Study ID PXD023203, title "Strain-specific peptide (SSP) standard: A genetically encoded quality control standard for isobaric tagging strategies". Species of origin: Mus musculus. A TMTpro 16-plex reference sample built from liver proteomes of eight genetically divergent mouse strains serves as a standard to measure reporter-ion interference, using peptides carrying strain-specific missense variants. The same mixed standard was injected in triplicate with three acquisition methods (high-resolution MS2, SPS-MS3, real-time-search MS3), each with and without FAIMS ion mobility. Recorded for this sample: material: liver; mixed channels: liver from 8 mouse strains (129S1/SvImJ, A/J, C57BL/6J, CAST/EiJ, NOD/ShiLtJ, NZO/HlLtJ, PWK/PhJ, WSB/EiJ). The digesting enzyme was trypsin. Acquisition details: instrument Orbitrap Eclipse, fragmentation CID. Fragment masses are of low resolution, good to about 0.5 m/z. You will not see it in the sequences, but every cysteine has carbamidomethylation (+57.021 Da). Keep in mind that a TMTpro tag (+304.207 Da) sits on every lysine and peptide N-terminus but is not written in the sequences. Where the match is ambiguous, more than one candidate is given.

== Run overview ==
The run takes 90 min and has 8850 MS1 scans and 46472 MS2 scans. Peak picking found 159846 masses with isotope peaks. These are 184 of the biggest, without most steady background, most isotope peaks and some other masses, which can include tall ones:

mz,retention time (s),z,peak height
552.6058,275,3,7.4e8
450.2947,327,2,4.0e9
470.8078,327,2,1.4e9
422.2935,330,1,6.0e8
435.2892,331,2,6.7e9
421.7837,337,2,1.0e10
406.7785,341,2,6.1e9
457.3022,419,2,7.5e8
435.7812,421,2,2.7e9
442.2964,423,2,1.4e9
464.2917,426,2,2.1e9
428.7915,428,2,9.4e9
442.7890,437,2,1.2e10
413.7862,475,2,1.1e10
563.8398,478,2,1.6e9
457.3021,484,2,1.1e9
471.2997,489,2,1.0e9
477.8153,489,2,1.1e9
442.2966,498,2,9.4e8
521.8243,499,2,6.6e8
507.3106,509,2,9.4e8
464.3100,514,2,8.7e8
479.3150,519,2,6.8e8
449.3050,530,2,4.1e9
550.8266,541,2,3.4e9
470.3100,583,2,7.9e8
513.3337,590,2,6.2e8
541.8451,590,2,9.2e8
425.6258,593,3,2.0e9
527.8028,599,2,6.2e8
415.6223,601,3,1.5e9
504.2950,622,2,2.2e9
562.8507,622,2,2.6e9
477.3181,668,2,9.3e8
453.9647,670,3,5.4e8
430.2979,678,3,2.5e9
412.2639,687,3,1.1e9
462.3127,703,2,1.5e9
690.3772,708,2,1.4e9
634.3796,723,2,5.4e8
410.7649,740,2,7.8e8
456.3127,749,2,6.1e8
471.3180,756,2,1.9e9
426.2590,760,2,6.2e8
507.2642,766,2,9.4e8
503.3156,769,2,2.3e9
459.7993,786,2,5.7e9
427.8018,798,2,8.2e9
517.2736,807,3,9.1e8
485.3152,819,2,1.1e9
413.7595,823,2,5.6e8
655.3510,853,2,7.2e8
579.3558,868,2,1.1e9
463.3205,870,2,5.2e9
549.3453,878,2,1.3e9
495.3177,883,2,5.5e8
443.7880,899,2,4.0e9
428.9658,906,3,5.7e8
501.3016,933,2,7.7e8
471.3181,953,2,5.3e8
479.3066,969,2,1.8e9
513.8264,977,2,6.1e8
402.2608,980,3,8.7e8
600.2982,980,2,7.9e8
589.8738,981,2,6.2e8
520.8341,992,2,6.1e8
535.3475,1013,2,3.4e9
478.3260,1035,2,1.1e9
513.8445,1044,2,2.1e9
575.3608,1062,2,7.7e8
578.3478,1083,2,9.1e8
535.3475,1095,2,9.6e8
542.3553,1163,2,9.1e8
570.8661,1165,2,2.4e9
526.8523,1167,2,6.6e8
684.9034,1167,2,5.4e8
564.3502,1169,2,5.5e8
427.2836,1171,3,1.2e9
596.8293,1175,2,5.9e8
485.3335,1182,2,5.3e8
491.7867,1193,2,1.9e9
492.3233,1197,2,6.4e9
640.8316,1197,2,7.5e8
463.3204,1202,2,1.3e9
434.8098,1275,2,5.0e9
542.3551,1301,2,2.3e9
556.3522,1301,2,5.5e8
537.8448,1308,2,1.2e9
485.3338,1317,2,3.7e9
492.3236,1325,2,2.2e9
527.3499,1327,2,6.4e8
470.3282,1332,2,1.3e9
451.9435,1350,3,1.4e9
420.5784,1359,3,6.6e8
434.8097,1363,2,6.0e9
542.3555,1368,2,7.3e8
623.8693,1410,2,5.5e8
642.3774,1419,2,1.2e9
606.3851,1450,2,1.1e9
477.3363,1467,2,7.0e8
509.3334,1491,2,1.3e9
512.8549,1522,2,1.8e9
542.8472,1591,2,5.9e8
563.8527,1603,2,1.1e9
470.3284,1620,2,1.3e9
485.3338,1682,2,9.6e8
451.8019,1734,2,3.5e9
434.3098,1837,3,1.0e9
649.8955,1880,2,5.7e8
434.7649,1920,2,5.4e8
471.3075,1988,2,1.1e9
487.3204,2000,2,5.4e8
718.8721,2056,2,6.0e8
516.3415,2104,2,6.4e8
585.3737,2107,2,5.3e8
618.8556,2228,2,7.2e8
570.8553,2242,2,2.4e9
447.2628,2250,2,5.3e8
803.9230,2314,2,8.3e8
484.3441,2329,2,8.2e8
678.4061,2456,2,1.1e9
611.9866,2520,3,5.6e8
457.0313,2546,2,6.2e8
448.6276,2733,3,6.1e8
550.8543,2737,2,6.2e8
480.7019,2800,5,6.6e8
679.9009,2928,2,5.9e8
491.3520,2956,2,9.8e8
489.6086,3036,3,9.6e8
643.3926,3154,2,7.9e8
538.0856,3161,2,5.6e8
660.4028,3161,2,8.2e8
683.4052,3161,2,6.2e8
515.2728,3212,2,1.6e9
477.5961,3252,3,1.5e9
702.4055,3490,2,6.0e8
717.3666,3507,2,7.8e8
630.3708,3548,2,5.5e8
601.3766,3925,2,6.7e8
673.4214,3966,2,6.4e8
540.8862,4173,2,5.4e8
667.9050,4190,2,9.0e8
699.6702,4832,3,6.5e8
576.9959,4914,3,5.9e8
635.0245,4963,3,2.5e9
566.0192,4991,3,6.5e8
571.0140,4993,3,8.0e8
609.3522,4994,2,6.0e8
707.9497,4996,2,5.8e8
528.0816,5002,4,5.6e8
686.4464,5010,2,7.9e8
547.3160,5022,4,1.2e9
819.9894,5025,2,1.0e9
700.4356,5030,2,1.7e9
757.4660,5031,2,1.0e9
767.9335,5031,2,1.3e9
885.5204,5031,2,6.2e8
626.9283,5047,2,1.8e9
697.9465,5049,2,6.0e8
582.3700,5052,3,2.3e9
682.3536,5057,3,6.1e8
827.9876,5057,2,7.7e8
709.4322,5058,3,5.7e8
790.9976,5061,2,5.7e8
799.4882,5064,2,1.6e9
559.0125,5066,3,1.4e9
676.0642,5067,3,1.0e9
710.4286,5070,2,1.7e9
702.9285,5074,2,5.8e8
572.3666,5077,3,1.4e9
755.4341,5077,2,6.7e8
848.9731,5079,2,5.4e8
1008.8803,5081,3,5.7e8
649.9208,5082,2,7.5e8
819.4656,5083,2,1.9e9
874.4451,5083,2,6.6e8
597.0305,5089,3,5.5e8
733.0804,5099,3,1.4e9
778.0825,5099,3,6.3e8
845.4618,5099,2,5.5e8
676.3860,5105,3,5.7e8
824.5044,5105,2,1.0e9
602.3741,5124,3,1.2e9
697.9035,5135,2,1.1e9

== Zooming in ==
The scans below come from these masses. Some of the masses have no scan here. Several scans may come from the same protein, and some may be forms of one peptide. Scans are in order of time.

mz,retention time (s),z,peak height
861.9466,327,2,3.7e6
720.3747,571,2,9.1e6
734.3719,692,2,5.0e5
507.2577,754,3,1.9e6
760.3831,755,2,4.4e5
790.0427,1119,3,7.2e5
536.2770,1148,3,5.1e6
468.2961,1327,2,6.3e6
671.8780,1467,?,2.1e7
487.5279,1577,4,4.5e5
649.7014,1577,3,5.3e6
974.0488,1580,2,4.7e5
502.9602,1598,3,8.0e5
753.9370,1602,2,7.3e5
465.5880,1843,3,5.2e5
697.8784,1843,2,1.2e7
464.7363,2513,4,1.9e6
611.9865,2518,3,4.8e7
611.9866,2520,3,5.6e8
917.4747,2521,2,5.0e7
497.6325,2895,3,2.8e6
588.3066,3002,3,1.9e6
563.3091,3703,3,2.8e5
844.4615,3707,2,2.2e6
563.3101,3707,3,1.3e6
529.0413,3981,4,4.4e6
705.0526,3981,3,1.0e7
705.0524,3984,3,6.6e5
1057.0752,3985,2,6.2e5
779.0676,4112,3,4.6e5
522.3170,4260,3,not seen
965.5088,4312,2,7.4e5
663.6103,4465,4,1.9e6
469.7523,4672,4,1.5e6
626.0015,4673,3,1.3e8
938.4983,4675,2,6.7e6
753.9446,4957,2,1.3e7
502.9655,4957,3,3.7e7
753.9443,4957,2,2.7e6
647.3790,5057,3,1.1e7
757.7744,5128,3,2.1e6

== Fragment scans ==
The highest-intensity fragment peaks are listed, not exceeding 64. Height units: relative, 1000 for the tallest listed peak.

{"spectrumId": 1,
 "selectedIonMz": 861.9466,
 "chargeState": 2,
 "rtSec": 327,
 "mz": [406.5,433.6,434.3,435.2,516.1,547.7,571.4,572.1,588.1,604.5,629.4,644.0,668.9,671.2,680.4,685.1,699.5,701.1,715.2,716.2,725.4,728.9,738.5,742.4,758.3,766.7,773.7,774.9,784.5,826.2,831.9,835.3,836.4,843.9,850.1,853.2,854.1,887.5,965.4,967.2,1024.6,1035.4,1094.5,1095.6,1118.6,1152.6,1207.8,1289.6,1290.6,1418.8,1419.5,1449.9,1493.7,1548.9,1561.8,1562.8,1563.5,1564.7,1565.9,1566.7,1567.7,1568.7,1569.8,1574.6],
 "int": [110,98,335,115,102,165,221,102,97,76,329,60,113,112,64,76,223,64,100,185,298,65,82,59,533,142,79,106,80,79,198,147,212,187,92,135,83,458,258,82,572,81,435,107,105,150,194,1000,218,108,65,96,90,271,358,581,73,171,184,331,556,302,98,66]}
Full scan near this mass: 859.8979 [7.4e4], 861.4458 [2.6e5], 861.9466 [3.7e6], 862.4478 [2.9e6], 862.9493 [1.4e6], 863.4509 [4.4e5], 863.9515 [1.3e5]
Fragment matches: 516.1 (y4+); 629.4 (y5+ +I); 758.3 (y6+ +E); 887.5 (y7+ +E); 1024.6 (y8+ +H); 1152.6 (y9+ +Q); 1289.6 (y10+ +H); 434.3 (b1+ +E); 571.4 (b2+ +H); 699.5 (b3+ +Q); 836.4 (b4+ +H); 965.4 (b5+ +E); 1094.5 (b6+ +E); 547.7 (b6++); 1207.8 (b7+ +I); 604.5 (b7++); 1449.9 (b9+ +QN); 725.4 (b9++); 1548.9 (b10+ +V); 774.9 (b10++); 406.5 (a1+); 853.2 (precursor-H2O++); 435.2 (b1+ iso1); 1095.6 (b6+ iso1); 1290.6 (y10+ iso1)
Candidate peptides:
* EHQHEEIQNVR (99%)
Source protein: Atlastin-3 (Atl3, Q91YH5)

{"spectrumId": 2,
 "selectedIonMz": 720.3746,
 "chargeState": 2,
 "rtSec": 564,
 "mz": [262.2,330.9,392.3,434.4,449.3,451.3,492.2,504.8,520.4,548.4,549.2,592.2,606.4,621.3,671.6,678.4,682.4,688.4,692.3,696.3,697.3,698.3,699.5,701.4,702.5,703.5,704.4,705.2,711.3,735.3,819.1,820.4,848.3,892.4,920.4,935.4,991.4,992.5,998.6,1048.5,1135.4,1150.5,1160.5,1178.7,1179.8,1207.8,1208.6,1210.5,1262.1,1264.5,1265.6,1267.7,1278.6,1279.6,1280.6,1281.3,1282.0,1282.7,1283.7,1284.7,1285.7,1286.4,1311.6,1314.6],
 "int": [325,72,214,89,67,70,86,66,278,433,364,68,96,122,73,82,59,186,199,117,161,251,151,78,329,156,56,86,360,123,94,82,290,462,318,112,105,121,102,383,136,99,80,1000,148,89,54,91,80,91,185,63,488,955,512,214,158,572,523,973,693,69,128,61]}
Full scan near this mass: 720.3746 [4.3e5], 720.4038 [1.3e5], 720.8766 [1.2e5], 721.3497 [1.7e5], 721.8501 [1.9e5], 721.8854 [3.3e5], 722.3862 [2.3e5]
Fragment matches: 262.2 (y2+ +SR); 592.2 (y6+); 705.2 (y7+ +L); 920.4 (y10+ +TGG); 991.4 (y11+ +A); 1048.5 (y12+ +G); 392.3 (b1+ +S); 449.3 (b2+ +G); 520.4 (b3+ +A); 621.3 (b4+ +T); 678.4 (b5+ +G); 735.3 (b6+ +G); 848.3 (b7+ +L); 935.4 (b8+ +S); 992.5 (b9+ +G); 1178.7 (b11+ +GE); 1265.6 (b12+ +S); 688.4 (y7-NH3+); 1160.5 (b11-H2O+); 492.2 (a3+); 711.3 (precursor-H2O++); 1179.8 (b11+ iso1)
Candidate peptides:
* SGATGGLSGGESR (99%)
Source protein: Centromere protein V (Cenpv, Q9CXS4)

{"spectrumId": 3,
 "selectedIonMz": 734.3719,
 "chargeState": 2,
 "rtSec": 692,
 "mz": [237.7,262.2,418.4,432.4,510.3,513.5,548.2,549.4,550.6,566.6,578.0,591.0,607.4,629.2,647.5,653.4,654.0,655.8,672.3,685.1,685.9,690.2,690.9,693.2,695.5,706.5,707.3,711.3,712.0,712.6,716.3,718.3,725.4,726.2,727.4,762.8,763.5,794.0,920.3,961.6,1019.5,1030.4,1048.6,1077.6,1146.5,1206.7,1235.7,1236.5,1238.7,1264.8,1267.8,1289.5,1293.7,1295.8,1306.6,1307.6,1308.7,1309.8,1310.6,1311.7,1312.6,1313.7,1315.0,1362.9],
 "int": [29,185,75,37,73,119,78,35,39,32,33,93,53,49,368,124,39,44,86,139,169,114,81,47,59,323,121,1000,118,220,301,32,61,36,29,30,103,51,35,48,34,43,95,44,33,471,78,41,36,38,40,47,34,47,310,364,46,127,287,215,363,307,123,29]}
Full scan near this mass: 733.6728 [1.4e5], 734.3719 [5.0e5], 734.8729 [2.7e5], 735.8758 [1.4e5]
Fragment matches: 262.2 (y2+ +SR); 1048.6 (y12+); 706.5 (b5+); 763.5 (b6+ +G); 1077.6 (b10+); 1206.7 (b11+ +E); 1293.7 (b12+ +S); 707.3 (b5+ iso1)
Candidate peptides:
* S(+27.99)GATGGLSGGESR (40%)
Source protein: Centromere protein V (Cenpv, Q9CXS4), if the peptide is right

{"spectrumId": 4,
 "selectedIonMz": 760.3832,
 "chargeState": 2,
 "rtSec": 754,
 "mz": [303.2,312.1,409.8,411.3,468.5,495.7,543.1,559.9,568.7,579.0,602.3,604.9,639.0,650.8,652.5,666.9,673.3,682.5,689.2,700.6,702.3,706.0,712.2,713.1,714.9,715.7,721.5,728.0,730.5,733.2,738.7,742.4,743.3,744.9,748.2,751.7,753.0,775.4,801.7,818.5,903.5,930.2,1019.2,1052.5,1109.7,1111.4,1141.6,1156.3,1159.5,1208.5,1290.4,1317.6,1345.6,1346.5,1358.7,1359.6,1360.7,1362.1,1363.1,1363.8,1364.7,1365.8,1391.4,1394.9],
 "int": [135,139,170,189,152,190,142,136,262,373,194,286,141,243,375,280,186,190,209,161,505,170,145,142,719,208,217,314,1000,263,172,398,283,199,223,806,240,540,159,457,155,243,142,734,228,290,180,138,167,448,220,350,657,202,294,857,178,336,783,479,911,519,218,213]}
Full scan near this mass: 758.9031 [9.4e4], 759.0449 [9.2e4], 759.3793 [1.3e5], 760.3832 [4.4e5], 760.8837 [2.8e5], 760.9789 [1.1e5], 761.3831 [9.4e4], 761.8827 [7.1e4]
Fragment matches: 312.1 (y2+ +HR); 411.3 (y3+ +V); 702.3 (y5+ +CM); 1052.5 (y8+ +NHV); 818.5 (b4+); 409.8 (b4++); 1109.7 (b6+ +CM); 1208.5 (b7+ +V); 604.9 (b7++); 1345.6 (b8+ +H); 751.7 (precursor-H2O++); 1346.5 (b8+ iso1)
Candidate peptides:
* YNHVCMVHR (98%)
Source protein: Tryptophan 2,3-dioxygenase (Tdo2, P48776)

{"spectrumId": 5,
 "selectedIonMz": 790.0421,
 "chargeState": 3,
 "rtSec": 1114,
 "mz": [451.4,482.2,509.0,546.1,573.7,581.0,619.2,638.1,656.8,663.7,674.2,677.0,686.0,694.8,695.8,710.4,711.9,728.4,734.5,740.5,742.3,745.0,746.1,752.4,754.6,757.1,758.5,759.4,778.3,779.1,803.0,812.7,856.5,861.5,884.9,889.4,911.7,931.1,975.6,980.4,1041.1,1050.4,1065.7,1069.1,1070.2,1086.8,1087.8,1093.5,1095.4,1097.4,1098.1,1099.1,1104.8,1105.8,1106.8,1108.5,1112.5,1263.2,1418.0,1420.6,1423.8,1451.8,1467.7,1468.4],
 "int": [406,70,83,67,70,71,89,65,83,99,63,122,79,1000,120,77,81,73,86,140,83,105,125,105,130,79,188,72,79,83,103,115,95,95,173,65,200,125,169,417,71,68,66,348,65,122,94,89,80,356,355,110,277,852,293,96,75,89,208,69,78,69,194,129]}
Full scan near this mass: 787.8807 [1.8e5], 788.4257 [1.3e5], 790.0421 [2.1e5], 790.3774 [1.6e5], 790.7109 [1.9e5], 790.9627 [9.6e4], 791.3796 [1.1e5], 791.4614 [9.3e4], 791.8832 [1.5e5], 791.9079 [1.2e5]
Fragment matches: 546.1 (y5+); 674.2 (y6+ +Q); 451.4 (y8++ +RA); 509.0 (y9++ +D); 573.7 (y10++ +E); 638.1 (y11++ +E); 694.8 (y12++ +N); 752.4 (y13++ +D); 975.6 (y17++); 980.4 (b6+); 677.0 (b9++ +NEE); 1467.7 (b10+ +D); 734.5 (b10++); 812.7 (b11++ +R); 1097.4 (b17++); 728.4 (y7-NH3+); 686.0 (y12-H2O++)
Candidate peptides:
* NVSMEDNEEDRAQTGVNR (99%)
Source protein: Tryptophan 2,3-dioxygenase (Tdo2, P48776)

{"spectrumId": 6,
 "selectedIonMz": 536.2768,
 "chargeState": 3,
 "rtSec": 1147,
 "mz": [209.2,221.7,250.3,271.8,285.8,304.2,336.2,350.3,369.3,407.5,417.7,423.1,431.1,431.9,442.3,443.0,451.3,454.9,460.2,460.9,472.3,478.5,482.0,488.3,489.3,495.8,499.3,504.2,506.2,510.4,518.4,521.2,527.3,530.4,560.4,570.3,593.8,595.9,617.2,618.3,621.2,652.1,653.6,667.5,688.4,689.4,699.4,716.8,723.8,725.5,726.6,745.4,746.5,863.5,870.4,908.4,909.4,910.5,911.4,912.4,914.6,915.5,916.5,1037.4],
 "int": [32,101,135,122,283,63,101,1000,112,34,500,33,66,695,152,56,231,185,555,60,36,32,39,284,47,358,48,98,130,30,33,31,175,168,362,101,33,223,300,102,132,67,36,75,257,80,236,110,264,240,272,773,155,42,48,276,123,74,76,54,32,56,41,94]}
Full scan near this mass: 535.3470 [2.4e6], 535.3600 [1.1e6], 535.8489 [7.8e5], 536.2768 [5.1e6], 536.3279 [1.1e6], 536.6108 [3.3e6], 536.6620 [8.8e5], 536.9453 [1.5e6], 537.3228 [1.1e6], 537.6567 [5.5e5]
Fragment matches: 304.2 (y2+ +ER); 209.2 (y3++ +L); 488.3 (y4+ +A); 617.2 (y5+ +E); 688.4 (y6+ +A); 745.4 (y7+ +G); 908.4 (y8+ +Y); 454.9 (y8++); 1037.4 (y9+ +E); 442.3 (b1+ +H); 221.7 (b1++); 499.3 (b2+ +G); 250.3 (b2++); 570.3 (b3+ +A); 285.8 (b3++); 699.4 (b4+ +E); 350.3 (b4++); 431.9 (b5++ +Y); 460.2 (b6++ +G); 495.8 (b7++ +A); 560.4 (b8++ +E); 595.9 (b9++ +A); 716.8 (b11++ +LE); 451.3 (b6-H2O++); 530.4 (precursor-H2O+++); 489.3 (y4+ iso1); 618.3 (y5+ iso1); 689.4 (y6+ iso1); 746.5 (y7+ iso1); 909.4 (y8+ iso1)
Candidate peptides:
* HGAEYGAEALER (99%)
Source protein: Hemoglobin subunit alpha (Hba, P01942) (or a close relative)

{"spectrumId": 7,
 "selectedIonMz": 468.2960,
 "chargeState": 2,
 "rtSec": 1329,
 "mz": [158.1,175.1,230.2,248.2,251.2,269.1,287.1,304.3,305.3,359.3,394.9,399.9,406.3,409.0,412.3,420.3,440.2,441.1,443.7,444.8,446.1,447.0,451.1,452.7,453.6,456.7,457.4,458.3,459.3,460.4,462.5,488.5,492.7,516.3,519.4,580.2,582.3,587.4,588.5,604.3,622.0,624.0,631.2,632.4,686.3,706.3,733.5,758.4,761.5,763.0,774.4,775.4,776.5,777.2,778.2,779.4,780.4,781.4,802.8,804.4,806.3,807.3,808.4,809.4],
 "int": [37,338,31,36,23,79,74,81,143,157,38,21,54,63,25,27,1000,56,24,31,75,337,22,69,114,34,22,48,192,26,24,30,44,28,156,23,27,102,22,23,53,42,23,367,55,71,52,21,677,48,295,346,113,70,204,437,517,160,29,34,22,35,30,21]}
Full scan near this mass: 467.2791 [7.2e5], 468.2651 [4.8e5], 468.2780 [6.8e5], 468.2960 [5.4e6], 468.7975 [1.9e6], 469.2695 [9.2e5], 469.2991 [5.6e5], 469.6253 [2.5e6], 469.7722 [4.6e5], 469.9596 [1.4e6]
Fragment matches: no ion series assigned
Candidate peptides: no reliable match

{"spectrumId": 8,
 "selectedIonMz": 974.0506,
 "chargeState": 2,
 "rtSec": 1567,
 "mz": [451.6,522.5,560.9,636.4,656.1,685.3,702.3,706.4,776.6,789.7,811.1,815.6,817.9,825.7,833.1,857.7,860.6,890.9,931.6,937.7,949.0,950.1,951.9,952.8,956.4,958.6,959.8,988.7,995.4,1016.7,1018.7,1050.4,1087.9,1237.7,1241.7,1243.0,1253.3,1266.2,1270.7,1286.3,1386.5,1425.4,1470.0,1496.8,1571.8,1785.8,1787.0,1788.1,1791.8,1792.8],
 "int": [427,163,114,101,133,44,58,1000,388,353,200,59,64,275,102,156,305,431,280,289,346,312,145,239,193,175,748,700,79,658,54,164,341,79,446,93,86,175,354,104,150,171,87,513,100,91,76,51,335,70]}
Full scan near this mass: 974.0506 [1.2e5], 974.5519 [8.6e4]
Fragment matches: 451.6 (y1+ +K); 522.5 (y2+ +A); 706.4 (y4+ +PS); 931.6 (y6+ +PQ); 988.7 (y7+ +G); 1087.9 (y8+ +V); 1571.8 (y16+); 789.7 (b8+); 860.6 (b9+ +A); 959.8 (b10+ +V); 1016.7 (b11+ +G); 1241.7 (b13+ +PQ); 1496.8 (b16+ +PSA)
Candidate peptides:
* AGAGGGGGAVGPQPSAK (99%)
Source protein: Centromere protein V (Cenpv, Q9CXS4)

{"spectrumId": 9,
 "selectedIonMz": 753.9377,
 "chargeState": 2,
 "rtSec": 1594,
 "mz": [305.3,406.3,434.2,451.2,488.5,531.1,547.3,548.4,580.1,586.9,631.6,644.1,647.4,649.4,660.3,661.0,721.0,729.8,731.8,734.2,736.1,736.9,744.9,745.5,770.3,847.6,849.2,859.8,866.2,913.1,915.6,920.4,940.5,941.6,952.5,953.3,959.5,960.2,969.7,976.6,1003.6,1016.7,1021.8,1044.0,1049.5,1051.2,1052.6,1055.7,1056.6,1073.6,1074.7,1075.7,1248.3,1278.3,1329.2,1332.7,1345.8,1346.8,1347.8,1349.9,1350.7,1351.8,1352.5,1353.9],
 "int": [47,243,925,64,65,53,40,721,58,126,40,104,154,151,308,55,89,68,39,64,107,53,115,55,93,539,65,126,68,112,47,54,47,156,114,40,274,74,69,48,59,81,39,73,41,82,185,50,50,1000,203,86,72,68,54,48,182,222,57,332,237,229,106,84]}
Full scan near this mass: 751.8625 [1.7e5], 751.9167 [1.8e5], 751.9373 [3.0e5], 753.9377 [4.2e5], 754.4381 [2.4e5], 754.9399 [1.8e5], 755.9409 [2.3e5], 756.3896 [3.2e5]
Fragment matches: 451.2 (y1+ +K); 548.4 (y2+ +P); 649.4 (y3+ +T); 847.6 (y5+ +PT); 976.6 (y6+ +E); 1073.6 (y7+ +P); 434.2 (b1+ +E); 531.1 (b2+ +P); 660.3 (b3+ +E); 959.5 (b6+ +PTT); 1055.7 (y7-H2O+); 406.3 (a1+); 744.9 (precursor-H2O++); 1074.7 (y7+ iso1)
Candidate peptides:
* EPEPTTPK (99%)
Source protein: Proteoglycan 4 (Prg4, Q9JM99)

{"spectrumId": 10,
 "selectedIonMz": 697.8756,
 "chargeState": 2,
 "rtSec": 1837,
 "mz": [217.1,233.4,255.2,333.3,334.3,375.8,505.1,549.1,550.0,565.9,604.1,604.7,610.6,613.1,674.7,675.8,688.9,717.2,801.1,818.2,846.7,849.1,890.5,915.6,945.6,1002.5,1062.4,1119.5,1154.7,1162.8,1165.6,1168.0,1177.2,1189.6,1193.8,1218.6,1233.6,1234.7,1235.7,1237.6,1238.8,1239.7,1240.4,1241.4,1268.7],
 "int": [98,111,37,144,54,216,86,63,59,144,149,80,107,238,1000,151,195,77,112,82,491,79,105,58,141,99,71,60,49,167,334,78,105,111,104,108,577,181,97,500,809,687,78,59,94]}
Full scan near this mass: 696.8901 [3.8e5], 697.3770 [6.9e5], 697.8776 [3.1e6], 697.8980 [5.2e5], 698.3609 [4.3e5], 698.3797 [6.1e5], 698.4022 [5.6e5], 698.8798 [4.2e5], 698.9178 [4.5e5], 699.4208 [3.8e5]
Fragment matches: 333.3 (y3+ +GTR); 549.1 (y5+ +SE); 890.5 (y8+ +VLE); 505.1 (b2+ +AT(+27.99)); 846.7 (b5+ +VLE); 1062.4 (b7+ +SE); 1119.5 (b8+ +G); 1002.5 (y9-NH3+); 915.6 (b6-H2O+); 688.9 (precursor-H2O++)
Candidate peptides:
* AT(+27.99)VLESEGTR (90%)
Source protein: Stomatin-like protein 2, mitochondrial (Stoml2, Q99JB2)

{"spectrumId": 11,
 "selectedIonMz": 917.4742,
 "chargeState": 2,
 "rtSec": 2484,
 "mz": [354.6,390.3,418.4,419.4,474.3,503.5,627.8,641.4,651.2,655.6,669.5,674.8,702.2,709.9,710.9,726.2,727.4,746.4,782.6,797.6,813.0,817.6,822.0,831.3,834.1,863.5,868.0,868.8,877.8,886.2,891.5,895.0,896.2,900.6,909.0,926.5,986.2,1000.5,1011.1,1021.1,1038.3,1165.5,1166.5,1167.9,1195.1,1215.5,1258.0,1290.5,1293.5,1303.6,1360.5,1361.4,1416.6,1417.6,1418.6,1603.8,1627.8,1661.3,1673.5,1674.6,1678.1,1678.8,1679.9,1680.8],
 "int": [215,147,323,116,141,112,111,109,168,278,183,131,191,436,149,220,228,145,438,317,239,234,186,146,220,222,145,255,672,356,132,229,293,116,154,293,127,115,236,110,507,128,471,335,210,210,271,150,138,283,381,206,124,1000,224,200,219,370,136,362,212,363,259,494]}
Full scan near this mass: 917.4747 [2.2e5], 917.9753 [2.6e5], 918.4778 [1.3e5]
Relative to scan 6, the neutral mass is about 227.13 Da heavier. Shifted by that mass: that scan's b1+ to 669.5 (b4+ here), b3+ to 797.6 (b6+ here), b4+ to 926.5 (b7+ here).
Fragment matches: 1165.5 (y11+); 1416.6 (y14+ +GGH); 418.4 (b1+ +I); 669.5 (b4+ +GGH); 797.6 (b6+ +GA); 926.5 (b7+ +E); 1417.6 (b12+); 727.4 (y7-H2O+); 891.5 (y8-NH3+); 390.3 (a1+); 641.4 (a4+); 419.4 (b1+ iso1); 1418.6 (b12+ iso1)
Candidate peptides:
* IGGHGAEYGAEALER (90%)
Source protein: Hemoglobin subunit alpha (Hba, P01942) (or a close relative)

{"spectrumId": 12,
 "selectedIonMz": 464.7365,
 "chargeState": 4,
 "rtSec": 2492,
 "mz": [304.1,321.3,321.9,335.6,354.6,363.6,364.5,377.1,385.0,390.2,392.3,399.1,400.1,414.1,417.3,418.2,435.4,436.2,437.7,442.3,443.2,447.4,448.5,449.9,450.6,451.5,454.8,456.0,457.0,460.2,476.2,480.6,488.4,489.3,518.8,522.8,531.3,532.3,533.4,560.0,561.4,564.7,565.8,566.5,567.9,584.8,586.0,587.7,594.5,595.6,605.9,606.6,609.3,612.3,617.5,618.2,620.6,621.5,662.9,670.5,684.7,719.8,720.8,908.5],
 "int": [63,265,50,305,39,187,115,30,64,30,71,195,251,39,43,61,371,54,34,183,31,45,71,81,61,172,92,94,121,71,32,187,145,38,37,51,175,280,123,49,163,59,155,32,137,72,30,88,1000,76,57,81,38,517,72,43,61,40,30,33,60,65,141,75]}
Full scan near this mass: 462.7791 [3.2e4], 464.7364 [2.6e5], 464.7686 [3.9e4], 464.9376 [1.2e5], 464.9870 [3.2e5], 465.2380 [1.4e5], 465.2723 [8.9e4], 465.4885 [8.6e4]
Compared with scan 6, this peptide measures about 249.11 Da heavier. Recurring here: scan 6's y2+, y4+, y8+ and y8++. Moved by the same mass, divided by the ion's charge: that scan's b9++ to 720.8 (b12++ here).
Fragment matches: 304.1 (y2+ +ER); 417.3 (y3+ +L); 488.4 (y4+ +A); 908.5 (y8+); 454.8 (y8++); 565.8 (y10++ +AE(+21.98)); 594.5 (y11++ +G); 662.9 (y12++ +H); 442.3 (y12+++); 480.6 (y14+++ +GG); 418.2 (b1+ +I); 532.3 (b3+ +GG); 335.6 (b4++ +H); 363.6 (b5++ +G); 720.8 (b12++); 447.4 (a2+); 399.1 (b6++ or y3-H2O+); 489.3 (y4+ iso1); 533.4 (b3+ iso1)
Candidate peptides:
* IGGHGAEYGAEALER, carrying a sodium ion in place of a proton (+21.982 Da) at an undetermined site (90%)
Source protein: Hemoglobin subunit alpha (Hba, P01942) (or a close relative)

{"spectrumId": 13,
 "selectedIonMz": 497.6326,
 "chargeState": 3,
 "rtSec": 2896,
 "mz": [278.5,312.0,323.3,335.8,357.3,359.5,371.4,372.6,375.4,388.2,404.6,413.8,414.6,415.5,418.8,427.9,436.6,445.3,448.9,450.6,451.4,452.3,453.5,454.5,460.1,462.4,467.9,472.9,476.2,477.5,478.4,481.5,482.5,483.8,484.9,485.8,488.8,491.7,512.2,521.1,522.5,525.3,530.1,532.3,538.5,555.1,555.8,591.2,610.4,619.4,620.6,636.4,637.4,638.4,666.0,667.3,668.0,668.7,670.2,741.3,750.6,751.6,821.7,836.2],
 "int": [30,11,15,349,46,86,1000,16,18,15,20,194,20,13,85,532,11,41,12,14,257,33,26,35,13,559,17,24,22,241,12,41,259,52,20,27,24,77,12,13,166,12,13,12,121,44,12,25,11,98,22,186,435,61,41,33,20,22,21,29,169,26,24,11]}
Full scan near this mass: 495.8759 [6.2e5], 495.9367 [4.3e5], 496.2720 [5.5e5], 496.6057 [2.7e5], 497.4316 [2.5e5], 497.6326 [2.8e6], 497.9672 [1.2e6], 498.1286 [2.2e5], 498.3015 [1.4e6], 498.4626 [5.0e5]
Fragment matches: 451.4 (y1+ +K); 522.5 (y2+ +A); 637.4 (y3+ +S(+27.99)); 750.6 (y4+ +L); 821.7 (y5+ +A); 335.8 (b3++ +LHD); 371.4 (b4++ +A); 427.9 (b5++ +L); 619.4 (y3-H2O+); 418.8 (b5-H2O++); 452.3 (y1+ iso1); 638.4 (y3+ iso1); 751.6 (y4+ iso1)
Candidate peptides:
* LHDALS(+27.99)AK (90%)
Source protein: Fumarate hydratase, mitochondrial (Fh, P97807)

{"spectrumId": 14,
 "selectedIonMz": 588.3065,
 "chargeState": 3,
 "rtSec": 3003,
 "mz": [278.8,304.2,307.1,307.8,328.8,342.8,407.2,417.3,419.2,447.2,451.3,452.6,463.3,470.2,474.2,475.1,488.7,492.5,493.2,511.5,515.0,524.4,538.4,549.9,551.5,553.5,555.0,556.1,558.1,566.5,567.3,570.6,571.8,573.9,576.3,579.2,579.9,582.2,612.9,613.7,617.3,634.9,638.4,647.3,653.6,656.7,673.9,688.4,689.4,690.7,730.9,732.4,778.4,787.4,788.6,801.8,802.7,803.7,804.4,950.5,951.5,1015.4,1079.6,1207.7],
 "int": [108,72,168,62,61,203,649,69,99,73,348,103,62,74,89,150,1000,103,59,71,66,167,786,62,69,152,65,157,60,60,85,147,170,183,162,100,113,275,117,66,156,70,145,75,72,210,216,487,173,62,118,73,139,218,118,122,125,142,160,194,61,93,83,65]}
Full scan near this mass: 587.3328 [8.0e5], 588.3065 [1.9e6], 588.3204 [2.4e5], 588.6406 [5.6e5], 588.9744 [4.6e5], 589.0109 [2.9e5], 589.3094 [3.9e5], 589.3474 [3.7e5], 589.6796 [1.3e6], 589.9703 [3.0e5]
Fragment matches: 304.2 (y2+ +ER); 417.3 (y3+ +L); 617.3 (y5+ +EA); 688.4 (y6+ +A); 787.4 (y7+ +V); 950.5 (y8+ +Y); 1079.6 (y9+ +E); 1207.7 (y11+ +GA); 419.2 (b2+ +GG); 278.8 (b3++ +H); 307.1 (b4++ +G); 342.8 (b5++ +A); 407.2 (b6++ +E); 488.7 (b7++ +Y); 538.4 (b8++ +V); 573.9 (b9++ +A); 638.4 (b10++ +E); 673.9 (b11++ +A); 689.4 (y6+ iso1); 951.5 (y8+ iso1)
Candidate peptides:
* GGHGAEYVAEALER (99%)
Source protein: a variant or close relative of Hemoglobin subunit alpha (Hba, P01942)

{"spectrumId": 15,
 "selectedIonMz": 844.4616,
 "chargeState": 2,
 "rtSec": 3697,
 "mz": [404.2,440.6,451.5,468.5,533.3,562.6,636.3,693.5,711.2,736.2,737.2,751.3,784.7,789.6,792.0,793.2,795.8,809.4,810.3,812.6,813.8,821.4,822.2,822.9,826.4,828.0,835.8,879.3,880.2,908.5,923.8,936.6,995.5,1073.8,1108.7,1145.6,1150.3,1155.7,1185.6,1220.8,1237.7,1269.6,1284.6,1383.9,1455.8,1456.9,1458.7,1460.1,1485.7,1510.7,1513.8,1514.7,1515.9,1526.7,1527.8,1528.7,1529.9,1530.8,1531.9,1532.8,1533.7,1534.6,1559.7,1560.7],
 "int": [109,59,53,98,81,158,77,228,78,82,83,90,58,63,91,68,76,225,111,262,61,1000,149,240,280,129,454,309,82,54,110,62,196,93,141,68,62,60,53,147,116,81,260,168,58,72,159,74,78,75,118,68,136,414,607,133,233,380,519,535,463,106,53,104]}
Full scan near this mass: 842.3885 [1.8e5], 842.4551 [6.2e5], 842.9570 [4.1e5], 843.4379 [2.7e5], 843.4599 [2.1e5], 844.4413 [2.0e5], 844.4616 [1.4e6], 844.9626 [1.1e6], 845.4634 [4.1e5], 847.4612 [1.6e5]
Fragment matches: 451.5 (y1+ +K); 693.5 (y3+ +IT(+27.99)); 879.3 (y5+ +GE); 440.6 (y5++); 1155.7 (y7+ +FE); 1269.6 (y8+ +N); 533.3 (b2+ +NN); 809.4 (b4+ +FE); 995.5 (b6+ +GE); 1108.7 (b7+ +I); 1237.7 (b8+ +T(+27.99)); 835.8 (precursor-H2O++); 810.3 (b4+ iso1); 880.2 (y5+ iso1)
Candidate peptides:
* NNFEGEIT(+27.99)K (90%)
Source protein: Protein disulfide-isomerase (P4hb, P09103)

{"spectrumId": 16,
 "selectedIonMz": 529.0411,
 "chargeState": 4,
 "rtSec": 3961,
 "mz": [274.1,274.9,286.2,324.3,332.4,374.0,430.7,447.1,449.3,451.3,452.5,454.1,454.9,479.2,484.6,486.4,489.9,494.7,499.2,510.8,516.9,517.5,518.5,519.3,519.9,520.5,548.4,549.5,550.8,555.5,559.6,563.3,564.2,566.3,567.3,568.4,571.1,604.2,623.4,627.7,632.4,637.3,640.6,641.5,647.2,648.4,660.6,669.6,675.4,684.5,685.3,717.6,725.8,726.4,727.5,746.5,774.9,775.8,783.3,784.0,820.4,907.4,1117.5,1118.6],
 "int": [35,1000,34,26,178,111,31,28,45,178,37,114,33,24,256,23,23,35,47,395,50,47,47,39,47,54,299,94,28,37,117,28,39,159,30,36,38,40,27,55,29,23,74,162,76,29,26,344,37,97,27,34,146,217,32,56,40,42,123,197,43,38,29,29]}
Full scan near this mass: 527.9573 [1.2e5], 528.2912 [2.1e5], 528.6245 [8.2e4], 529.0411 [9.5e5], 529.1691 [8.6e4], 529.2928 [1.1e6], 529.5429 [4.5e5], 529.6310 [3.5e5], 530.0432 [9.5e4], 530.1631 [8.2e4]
Fragment matches: 451.3 (y1+ +K); 548.4 (y2+ +P); 274.9 (y2++); 332.4 (y3++ +D); 563.3 (y7++); 684.5 (y9++ +NQ); 518.5 (b3+ +AAA); 746.5 (b5+ +EV); 374.0 (b5++); 1117.5 (b8+ +NQE); 559.6 (b8++); 669.6 (b10++ +YG); 783.3 (b12++ +LD); 452.5 (y1+ iso1); 549.5 (y2+ iso1)
Candidate peptides:
* AAAEVNQEYGLDPK (99%)
Source protein: Fumarate hydratase, mitochondrial (Fh, P97807)

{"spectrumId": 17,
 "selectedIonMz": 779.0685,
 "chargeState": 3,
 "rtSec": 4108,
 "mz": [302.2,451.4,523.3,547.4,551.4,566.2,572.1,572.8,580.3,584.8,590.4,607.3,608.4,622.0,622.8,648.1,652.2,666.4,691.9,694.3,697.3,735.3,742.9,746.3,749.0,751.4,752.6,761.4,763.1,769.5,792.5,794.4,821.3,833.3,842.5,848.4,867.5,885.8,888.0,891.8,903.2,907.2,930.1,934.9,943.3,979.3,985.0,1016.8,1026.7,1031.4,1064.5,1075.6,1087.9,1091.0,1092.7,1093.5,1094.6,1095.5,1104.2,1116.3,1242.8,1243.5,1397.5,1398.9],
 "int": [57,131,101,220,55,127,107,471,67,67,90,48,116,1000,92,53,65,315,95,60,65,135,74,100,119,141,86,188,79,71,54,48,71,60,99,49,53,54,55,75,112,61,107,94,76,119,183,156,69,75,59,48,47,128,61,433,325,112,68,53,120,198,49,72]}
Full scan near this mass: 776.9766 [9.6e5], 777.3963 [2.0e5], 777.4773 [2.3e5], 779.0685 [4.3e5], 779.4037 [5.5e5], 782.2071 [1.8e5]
Fragment matches: 451.4 (y1+ +K); 566.2 (y2+ +D); 867.5 (y4+ +DW); 1093.5 (y6+ +PE); 547.4 (y6++); 842.5 (y11++); 572.1 (b7++); 1242.8 (b8+ +V); 622.0 (b8++); 792.5 (b11++ +PED); 1075.6 (y6-H2O+); 735.3 (b10++ or y3-NH3+); 1094.6 (y6+ iso1)
Candidate peptides:
* PHLM(+15.99)SQEVPEDWDK (90%)
* P(+15.99)HLMSQEVPEDWDK (10%)
Source protein: Protein disulfide-isomerase (P4hb, P09103)

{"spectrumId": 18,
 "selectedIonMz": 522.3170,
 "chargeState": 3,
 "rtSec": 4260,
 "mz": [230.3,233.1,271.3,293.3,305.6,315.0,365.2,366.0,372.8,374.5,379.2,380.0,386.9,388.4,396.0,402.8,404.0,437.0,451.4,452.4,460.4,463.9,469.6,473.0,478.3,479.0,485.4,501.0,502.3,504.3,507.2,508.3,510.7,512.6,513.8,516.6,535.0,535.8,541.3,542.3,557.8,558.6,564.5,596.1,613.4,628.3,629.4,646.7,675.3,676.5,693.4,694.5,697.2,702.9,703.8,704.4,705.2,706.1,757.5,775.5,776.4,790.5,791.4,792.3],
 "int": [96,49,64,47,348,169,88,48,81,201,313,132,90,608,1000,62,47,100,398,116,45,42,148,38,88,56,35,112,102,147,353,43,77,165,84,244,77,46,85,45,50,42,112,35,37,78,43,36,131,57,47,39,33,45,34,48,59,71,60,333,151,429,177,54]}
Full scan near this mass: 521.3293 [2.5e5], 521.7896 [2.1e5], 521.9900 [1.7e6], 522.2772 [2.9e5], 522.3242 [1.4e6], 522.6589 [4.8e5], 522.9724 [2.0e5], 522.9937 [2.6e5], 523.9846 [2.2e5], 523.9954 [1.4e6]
Fragment matches: 451.4 (y1+ +K); 564.5 (y2+ +L); 693.4 (y3+ +T(+27.99)); 790.5 (y4+ +P); 396.0 (y4++); 469.6 (y5++ +F); 541.3 (b2+ +VH); 628.3 (b3+ +S); 315.0 (b3++); 775.5 (b4+ +F); 388.4 (b4++); 437.0 (b5++ +P); 557.8 (b7++ +T(+27.99)L); 386.9 (y4-H2O++); 379.2 (b4-H2O++); 516.6 (precursor-H2O+++); 452.4 (y1+ iso1); 629.4 (b3+ iso1); 776.4 (b4+ iso1); 791.4 (y4+ iso1)
Candidate peptides:
* VHSFPT(+27.99)LK (90%)
Source protein: Protein disulfide-isomerase (P4hb, P09103)

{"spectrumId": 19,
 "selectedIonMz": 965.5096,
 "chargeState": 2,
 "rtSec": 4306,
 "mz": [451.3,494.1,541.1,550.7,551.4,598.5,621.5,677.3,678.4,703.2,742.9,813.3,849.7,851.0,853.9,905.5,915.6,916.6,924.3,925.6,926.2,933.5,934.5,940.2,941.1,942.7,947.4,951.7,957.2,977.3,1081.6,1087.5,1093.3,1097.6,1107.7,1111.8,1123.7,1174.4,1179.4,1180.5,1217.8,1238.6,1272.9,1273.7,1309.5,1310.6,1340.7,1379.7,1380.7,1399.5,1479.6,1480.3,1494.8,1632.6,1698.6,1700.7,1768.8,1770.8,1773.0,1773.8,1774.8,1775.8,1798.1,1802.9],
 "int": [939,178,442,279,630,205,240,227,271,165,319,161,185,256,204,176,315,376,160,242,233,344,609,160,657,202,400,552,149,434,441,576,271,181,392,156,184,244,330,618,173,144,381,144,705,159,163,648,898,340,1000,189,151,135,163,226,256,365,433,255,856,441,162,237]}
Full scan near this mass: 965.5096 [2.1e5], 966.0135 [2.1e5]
Fragment matches: 451.3 (y1+ +K); 621.5 (y3+ +AV); 849.7 (y5+ +VE); 1379.7 (y10+); 1494.8 (y11+ +D); 551.4 (b2+ +MD); 1081.6 (b7+); 1180.5 (b8+ +V); 1309.5 (b9+ +E); 1380.7 (b10+ +A); 1479.6 (b11+ +V); 1310.6 (b9+ iso1)
Candidate peptides:
* MDS(+27.99)TANEVEAVK (40%)
* MDST(+27.99)ANEVEAVK (35%)
Source protein: Protein disulfide-isomerase (P4hb, P09103), if the peptide is right

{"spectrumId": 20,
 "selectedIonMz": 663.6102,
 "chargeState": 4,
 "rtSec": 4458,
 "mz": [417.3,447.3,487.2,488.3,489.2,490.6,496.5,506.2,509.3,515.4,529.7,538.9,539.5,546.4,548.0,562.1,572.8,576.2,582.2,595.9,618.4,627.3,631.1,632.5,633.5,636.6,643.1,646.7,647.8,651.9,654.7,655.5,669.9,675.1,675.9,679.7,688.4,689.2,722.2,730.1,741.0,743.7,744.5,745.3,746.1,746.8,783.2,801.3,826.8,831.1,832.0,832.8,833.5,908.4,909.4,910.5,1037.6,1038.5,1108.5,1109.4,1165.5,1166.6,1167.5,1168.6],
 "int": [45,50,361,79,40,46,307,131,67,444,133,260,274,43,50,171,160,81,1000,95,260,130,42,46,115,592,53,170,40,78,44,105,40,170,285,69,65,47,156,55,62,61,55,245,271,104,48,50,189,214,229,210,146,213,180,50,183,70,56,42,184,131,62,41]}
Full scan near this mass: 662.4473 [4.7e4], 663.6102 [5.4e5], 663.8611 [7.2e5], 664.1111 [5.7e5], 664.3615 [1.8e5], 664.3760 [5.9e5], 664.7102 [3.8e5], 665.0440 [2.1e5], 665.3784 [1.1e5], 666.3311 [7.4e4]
Relative to scan 6, this peptide measures about 1044.60 Da heavier. Recurring here: scan 6's y6+, y7+, y8+ and y9+.
Fragment matches: 417.3 (y3+ +LER); 688.4 (y6+ +AEA); 745.3 (y7+ +G); 908.4 (y8+ +Y); 1037.6 (y9+ +E); 1108.5 (y10+ +A); 1165.5 (y11+ +G); 651.9 (y12++ +H); 447.3 (b2+ +AA); 633.5 (b3+ +W); 562.1 (b5++ +GK); 618.4 (b6++ +I); 515.4 (b10+++); 582.2 (b12+++ +AE); 636.6 (b13+++ +Y); 655.5 (b14+++ +G); 722.2 (b16+++ +AE); 1038.5 (y9+ iso1); 1109.4 (y10+ iso1); 1166.6 (y11+ iso1)
Candidate peptides:
* AAWGKIGGHGAEYGAEALER (99%)
Source protein: Hemoglobin subunit alpha (Hba, P01942) (or a close relative)

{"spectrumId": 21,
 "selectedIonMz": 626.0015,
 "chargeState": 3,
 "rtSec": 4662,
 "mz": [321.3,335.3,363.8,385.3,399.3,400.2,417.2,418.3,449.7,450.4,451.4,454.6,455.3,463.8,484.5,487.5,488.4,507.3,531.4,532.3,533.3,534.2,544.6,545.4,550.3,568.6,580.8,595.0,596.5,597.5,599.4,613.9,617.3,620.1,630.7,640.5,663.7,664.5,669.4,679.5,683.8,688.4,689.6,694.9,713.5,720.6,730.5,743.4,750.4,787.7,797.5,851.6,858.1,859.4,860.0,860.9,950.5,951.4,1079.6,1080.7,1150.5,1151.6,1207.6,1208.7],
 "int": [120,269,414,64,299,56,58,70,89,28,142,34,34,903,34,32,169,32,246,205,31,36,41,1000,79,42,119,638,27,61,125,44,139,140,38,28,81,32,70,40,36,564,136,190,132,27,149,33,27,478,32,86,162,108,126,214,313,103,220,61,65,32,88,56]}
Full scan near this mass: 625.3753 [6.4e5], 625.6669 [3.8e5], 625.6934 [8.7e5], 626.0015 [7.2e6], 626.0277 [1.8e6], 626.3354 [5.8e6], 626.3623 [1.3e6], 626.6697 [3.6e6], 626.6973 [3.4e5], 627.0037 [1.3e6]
Compared with scan 14, this peptide measures about 113.08 Da heavier. Recurring here: scan 14's y3+, y5+, y6+, y8+, y9+ and y11+. Moved by the same mass, divided by the ion's charge: that scan's b3++ to 335.3 (b4++ here), b4++ to 363.8 (b5++ here), b6++ to 463.8 (b7++ here), b7++ to 545.4 (b8++ here), b8++ to 595.0 (b9++ here).
Fragment matches: 417.2 (y3+ +LER); 488.4 (y4+ +A); 617.3 (y5+ +E); 688.4 (y6+ +A); 950.5 (y8+ +YV); 1079.6 (y9+ +E); 1150.5 (y10+ +A); 1207.6 (y11+ +G); 418.3 (b1+ +I); 669.4 (b4+ +GGH); 335.3 (b4++); 363.8 (b5++ +G); 797.5 (b6+ +A); 463.8 (b7++ +E); 545.4 (b8++ +Y); 595.0 (b9++ +V); 694.9 (b11++ +AE); 851.6 (b14++ +ALE); 599.4 (y5-H2O+); 385.3 (y7-H2O++); 531.4 (y9-H2O++); 399.3 (y3-H2O+ or b6++); 620.1 (precursor-H2O+++); 951.4 (y8+ iso1); 1080.7 (y9+ iso1); 1151.6 (y10+ iso1); 1208.7 (y11+ iso1)
Candidate peptides:
* IGGHGAEYVAEALER (99%)
Source protein: a variant or close relative of Hemoglobin subunit alpha (Hba, P01942)

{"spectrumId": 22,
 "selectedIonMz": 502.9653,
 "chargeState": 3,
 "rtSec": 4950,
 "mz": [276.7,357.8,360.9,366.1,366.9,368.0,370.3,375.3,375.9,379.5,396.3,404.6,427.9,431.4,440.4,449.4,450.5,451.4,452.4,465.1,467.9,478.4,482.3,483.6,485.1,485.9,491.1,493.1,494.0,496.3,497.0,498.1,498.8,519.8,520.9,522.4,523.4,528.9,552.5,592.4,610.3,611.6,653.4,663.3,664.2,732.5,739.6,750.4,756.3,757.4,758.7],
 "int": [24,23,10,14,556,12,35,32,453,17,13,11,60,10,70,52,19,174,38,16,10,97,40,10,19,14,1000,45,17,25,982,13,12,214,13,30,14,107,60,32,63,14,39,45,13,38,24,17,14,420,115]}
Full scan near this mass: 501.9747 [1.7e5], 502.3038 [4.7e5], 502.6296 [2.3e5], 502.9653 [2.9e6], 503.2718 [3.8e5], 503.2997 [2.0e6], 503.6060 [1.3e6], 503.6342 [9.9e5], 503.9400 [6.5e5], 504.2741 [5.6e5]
Fragment matches: 451.4 (y1+ +K); 552.5 (y2+ +T); 276.7 (y2++); 653.4 (y3+ +T); 375.9 (y4++ +P); 449.4 (y5++ +F); 493.1 (y6++ +S); 610.3 (b3+ +FAS); 757.4 (b4+ +F); 427.9 (b5++ +P); 478.4 (b6++ +T); 732.5 (y4-H2O+); 366.9 (y4-H2O++); 592.4 (b3-H2O+); 497.0 (precursor-H2O+++)
Candidate peptides:
* FASFPTTK (99%)
Source protein: Hemoglobin subunit alpha (Hba, P01942) (or a close relative)

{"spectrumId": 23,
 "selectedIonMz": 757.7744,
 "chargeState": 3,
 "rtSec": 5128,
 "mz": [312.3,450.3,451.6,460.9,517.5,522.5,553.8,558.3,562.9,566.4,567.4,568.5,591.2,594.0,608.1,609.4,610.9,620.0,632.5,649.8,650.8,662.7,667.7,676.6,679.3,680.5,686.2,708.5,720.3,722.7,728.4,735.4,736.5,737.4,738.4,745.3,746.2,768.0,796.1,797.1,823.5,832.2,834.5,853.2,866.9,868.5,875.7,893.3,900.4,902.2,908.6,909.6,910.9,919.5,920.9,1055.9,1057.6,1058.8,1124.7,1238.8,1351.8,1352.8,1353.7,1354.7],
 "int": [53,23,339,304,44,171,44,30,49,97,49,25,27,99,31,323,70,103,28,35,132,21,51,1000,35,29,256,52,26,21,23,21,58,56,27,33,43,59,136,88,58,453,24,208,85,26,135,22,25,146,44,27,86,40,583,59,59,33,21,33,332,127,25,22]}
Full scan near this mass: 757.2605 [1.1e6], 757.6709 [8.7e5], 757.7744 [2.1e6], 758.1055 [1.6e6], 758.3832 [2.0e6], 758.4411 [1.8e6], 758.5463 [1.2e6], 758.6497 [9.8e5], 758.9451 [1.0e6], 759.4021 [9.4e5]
Fragment matches: 451.6 (y1+ +K); 522.5 (y2+ +A); 609.4 (y3+ +S); 708.5 (y4+ +V); 920.9 (y6+ +PD); 460.9 (y6++); 517.5 (y7++ +L); 632.5 (b3+ +TII); 908.6 (b5+ +LY); 1124.7 (b7+ +DT); 1238.8 (b8+ +N); 620.0 (b8++); 1351.8 (b9+ +L); 676.6 (b9++); 832.2 (b12++ +PDV); 875.7 (b13++ +S); 910.9 (b14++ +A); 866.9 (b13-H2O++); 902.2 (b14-H2O++); 909.6 (b5+ iso1); 1352.8 (b9+ iso1)
Candidate peptides:
* TIILYDTNLPDVSAK (99%)
Source protein: Ketohexokinase (Khk, P97328)

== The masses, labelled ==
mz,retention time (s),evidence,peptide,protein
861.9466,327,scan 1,EHQHEEIQNVR,Atl3
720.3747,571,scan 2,SGATGGLSGGESR,Cenpv
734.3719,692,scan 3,S(+27.99)GATGGLSGGESR (only a guess),"Cenpv, if the peptide is right"
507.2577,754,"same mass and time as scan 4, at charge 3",YNHVCMVHR,Tdo2
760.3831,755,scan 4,YNHVCMVHR,Tdo2
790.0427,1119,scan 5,NVSMEDNEEDRAQTGVNR,Tdo2
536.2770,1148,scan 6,HGAEYGAEALER,Hba (or a close relative)
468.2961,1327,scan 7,unknown,-
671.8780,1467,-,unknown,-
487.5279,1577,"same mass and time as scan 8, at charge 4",AGAGGGGGAVGPQPSAK,Cenpv
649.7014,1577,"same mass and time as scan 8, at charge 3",AGAGGGGGAVGPQPSAK,Cenpv
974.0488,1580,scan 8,AGAGGGGGAVGPQPSAK,Cenpv
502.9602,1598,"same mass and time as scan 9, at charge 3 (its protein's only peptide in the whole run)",EPEPTTPK,Prg4 (rests on one peptide)
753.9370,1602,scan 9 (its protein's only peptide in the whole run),EPEPTTPK,Prg4 (rests on one peptide)
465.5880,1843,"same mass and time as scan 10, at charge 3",AT(+27.99)VLESEGTR,Stoml2
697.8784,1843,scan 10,AT(+27.99)VLESEGTR,Stoml2
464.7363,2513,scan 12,IGGHGAEYGAEALER with a sodium ion in place of a proton (+21.982 Da) (unlocalised),Hba (or a close relative)
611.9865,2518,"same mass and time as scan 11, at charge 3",IGGHGAEYGAEALER,Hba (or a close relative)
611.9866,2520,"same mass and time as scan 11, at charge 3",IGGHGAEYGAEALER,Hba (or a close relative)
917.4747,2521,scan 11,IGGHGAEYGAEALER,Hba (or a close relative)
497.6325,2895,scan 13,LHDALS(+27.99)AK,Fh
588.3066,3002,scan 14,GGHGAEYVAEALER,a variant or close relative of Hba
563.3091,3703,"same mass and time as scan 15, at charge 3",NNFEGEIT(+27.99)K,P4hb
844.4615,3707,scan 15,NNFEGEIT(+27.99)K,P4hb
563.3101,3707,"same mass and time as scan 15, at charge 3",NNFEGEIT(+27.99)K,P4hb
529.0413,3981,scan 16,AAAEVNQEYGLDPK,Fh
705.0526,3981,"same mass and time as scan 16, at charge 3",AAAEVNQEYGLDPK,Fh
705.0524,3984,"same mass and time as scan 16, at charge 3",AAAEVNQEYGLDPK,Fh
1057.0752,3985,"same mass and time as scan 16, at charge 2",AAAEVNQEYGLDPK,Fh
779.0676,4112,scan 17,PHLM(+15.99)SQEVPEDWDK (site uncertain),P4hb
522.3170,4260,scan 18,VHSFPT(+27.99)LK,P4hb
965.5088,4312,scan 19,MDS(+27.99)TANEVEAVK (only a guess),"P4hb, if the peptide is right"
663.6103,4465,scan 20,AAWGKIGGHGAEYGAEALER,Hba (or a close relative)
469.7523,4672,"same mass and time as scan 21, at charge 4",IGGHGAEYVAEALER,a variant or close relative of Hba
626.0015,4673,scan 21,IGGHGAEYVAEALER,a variant or close relative of Hba
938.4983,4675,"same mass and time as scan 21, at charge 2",IGGHGAEYVAEALER,a variant or close relative of Hba
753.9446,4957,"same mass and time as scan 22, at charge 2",FASFPTTK,Hba (or a close relative)
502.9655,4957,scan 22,FASFPTTK,Hba (or a close relative)
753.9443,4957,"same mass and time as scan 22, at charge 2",FASFPTTK,Hba (or a close relative)
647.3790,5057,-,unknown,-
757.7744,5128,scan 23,TIILYDTNLPDVSAK,Khk

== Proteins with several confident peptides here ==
- Scans 2 and 8: 2 peptides of Centromere protein V (Cenpv, Q9CXS4). These scans cover residues 18-30 and 40-56 of its 252 residues. Scan 3 may belong here too.
- Scans 4 and 5: 2 peptides of Tryptophan 2,3-dioxygenase (Tdo2, P48776). These scans cover residues 17-34 and 326-334 of its 406 residues.
- Scans 6, 11, 12, 14, 20, 21 and 22: 6 peptides of Hemoglobin subunit alpha (Hba, P01942) or of its close relatives.
- Scans 13 and 16: 2 peptides of Fumarate hydratase, mitochondrial (Fh, P97807). These scans cover residues 99-112 and 211-218 of its 507 residues.
- Scans 15, 17 and 18: 3 peptides of Protein disulfide-isomerase (P4hb, P09103). These scans cover residues 216-224, 355-368 and 439-446 of its 509 residues. Scan 19 may belong here too.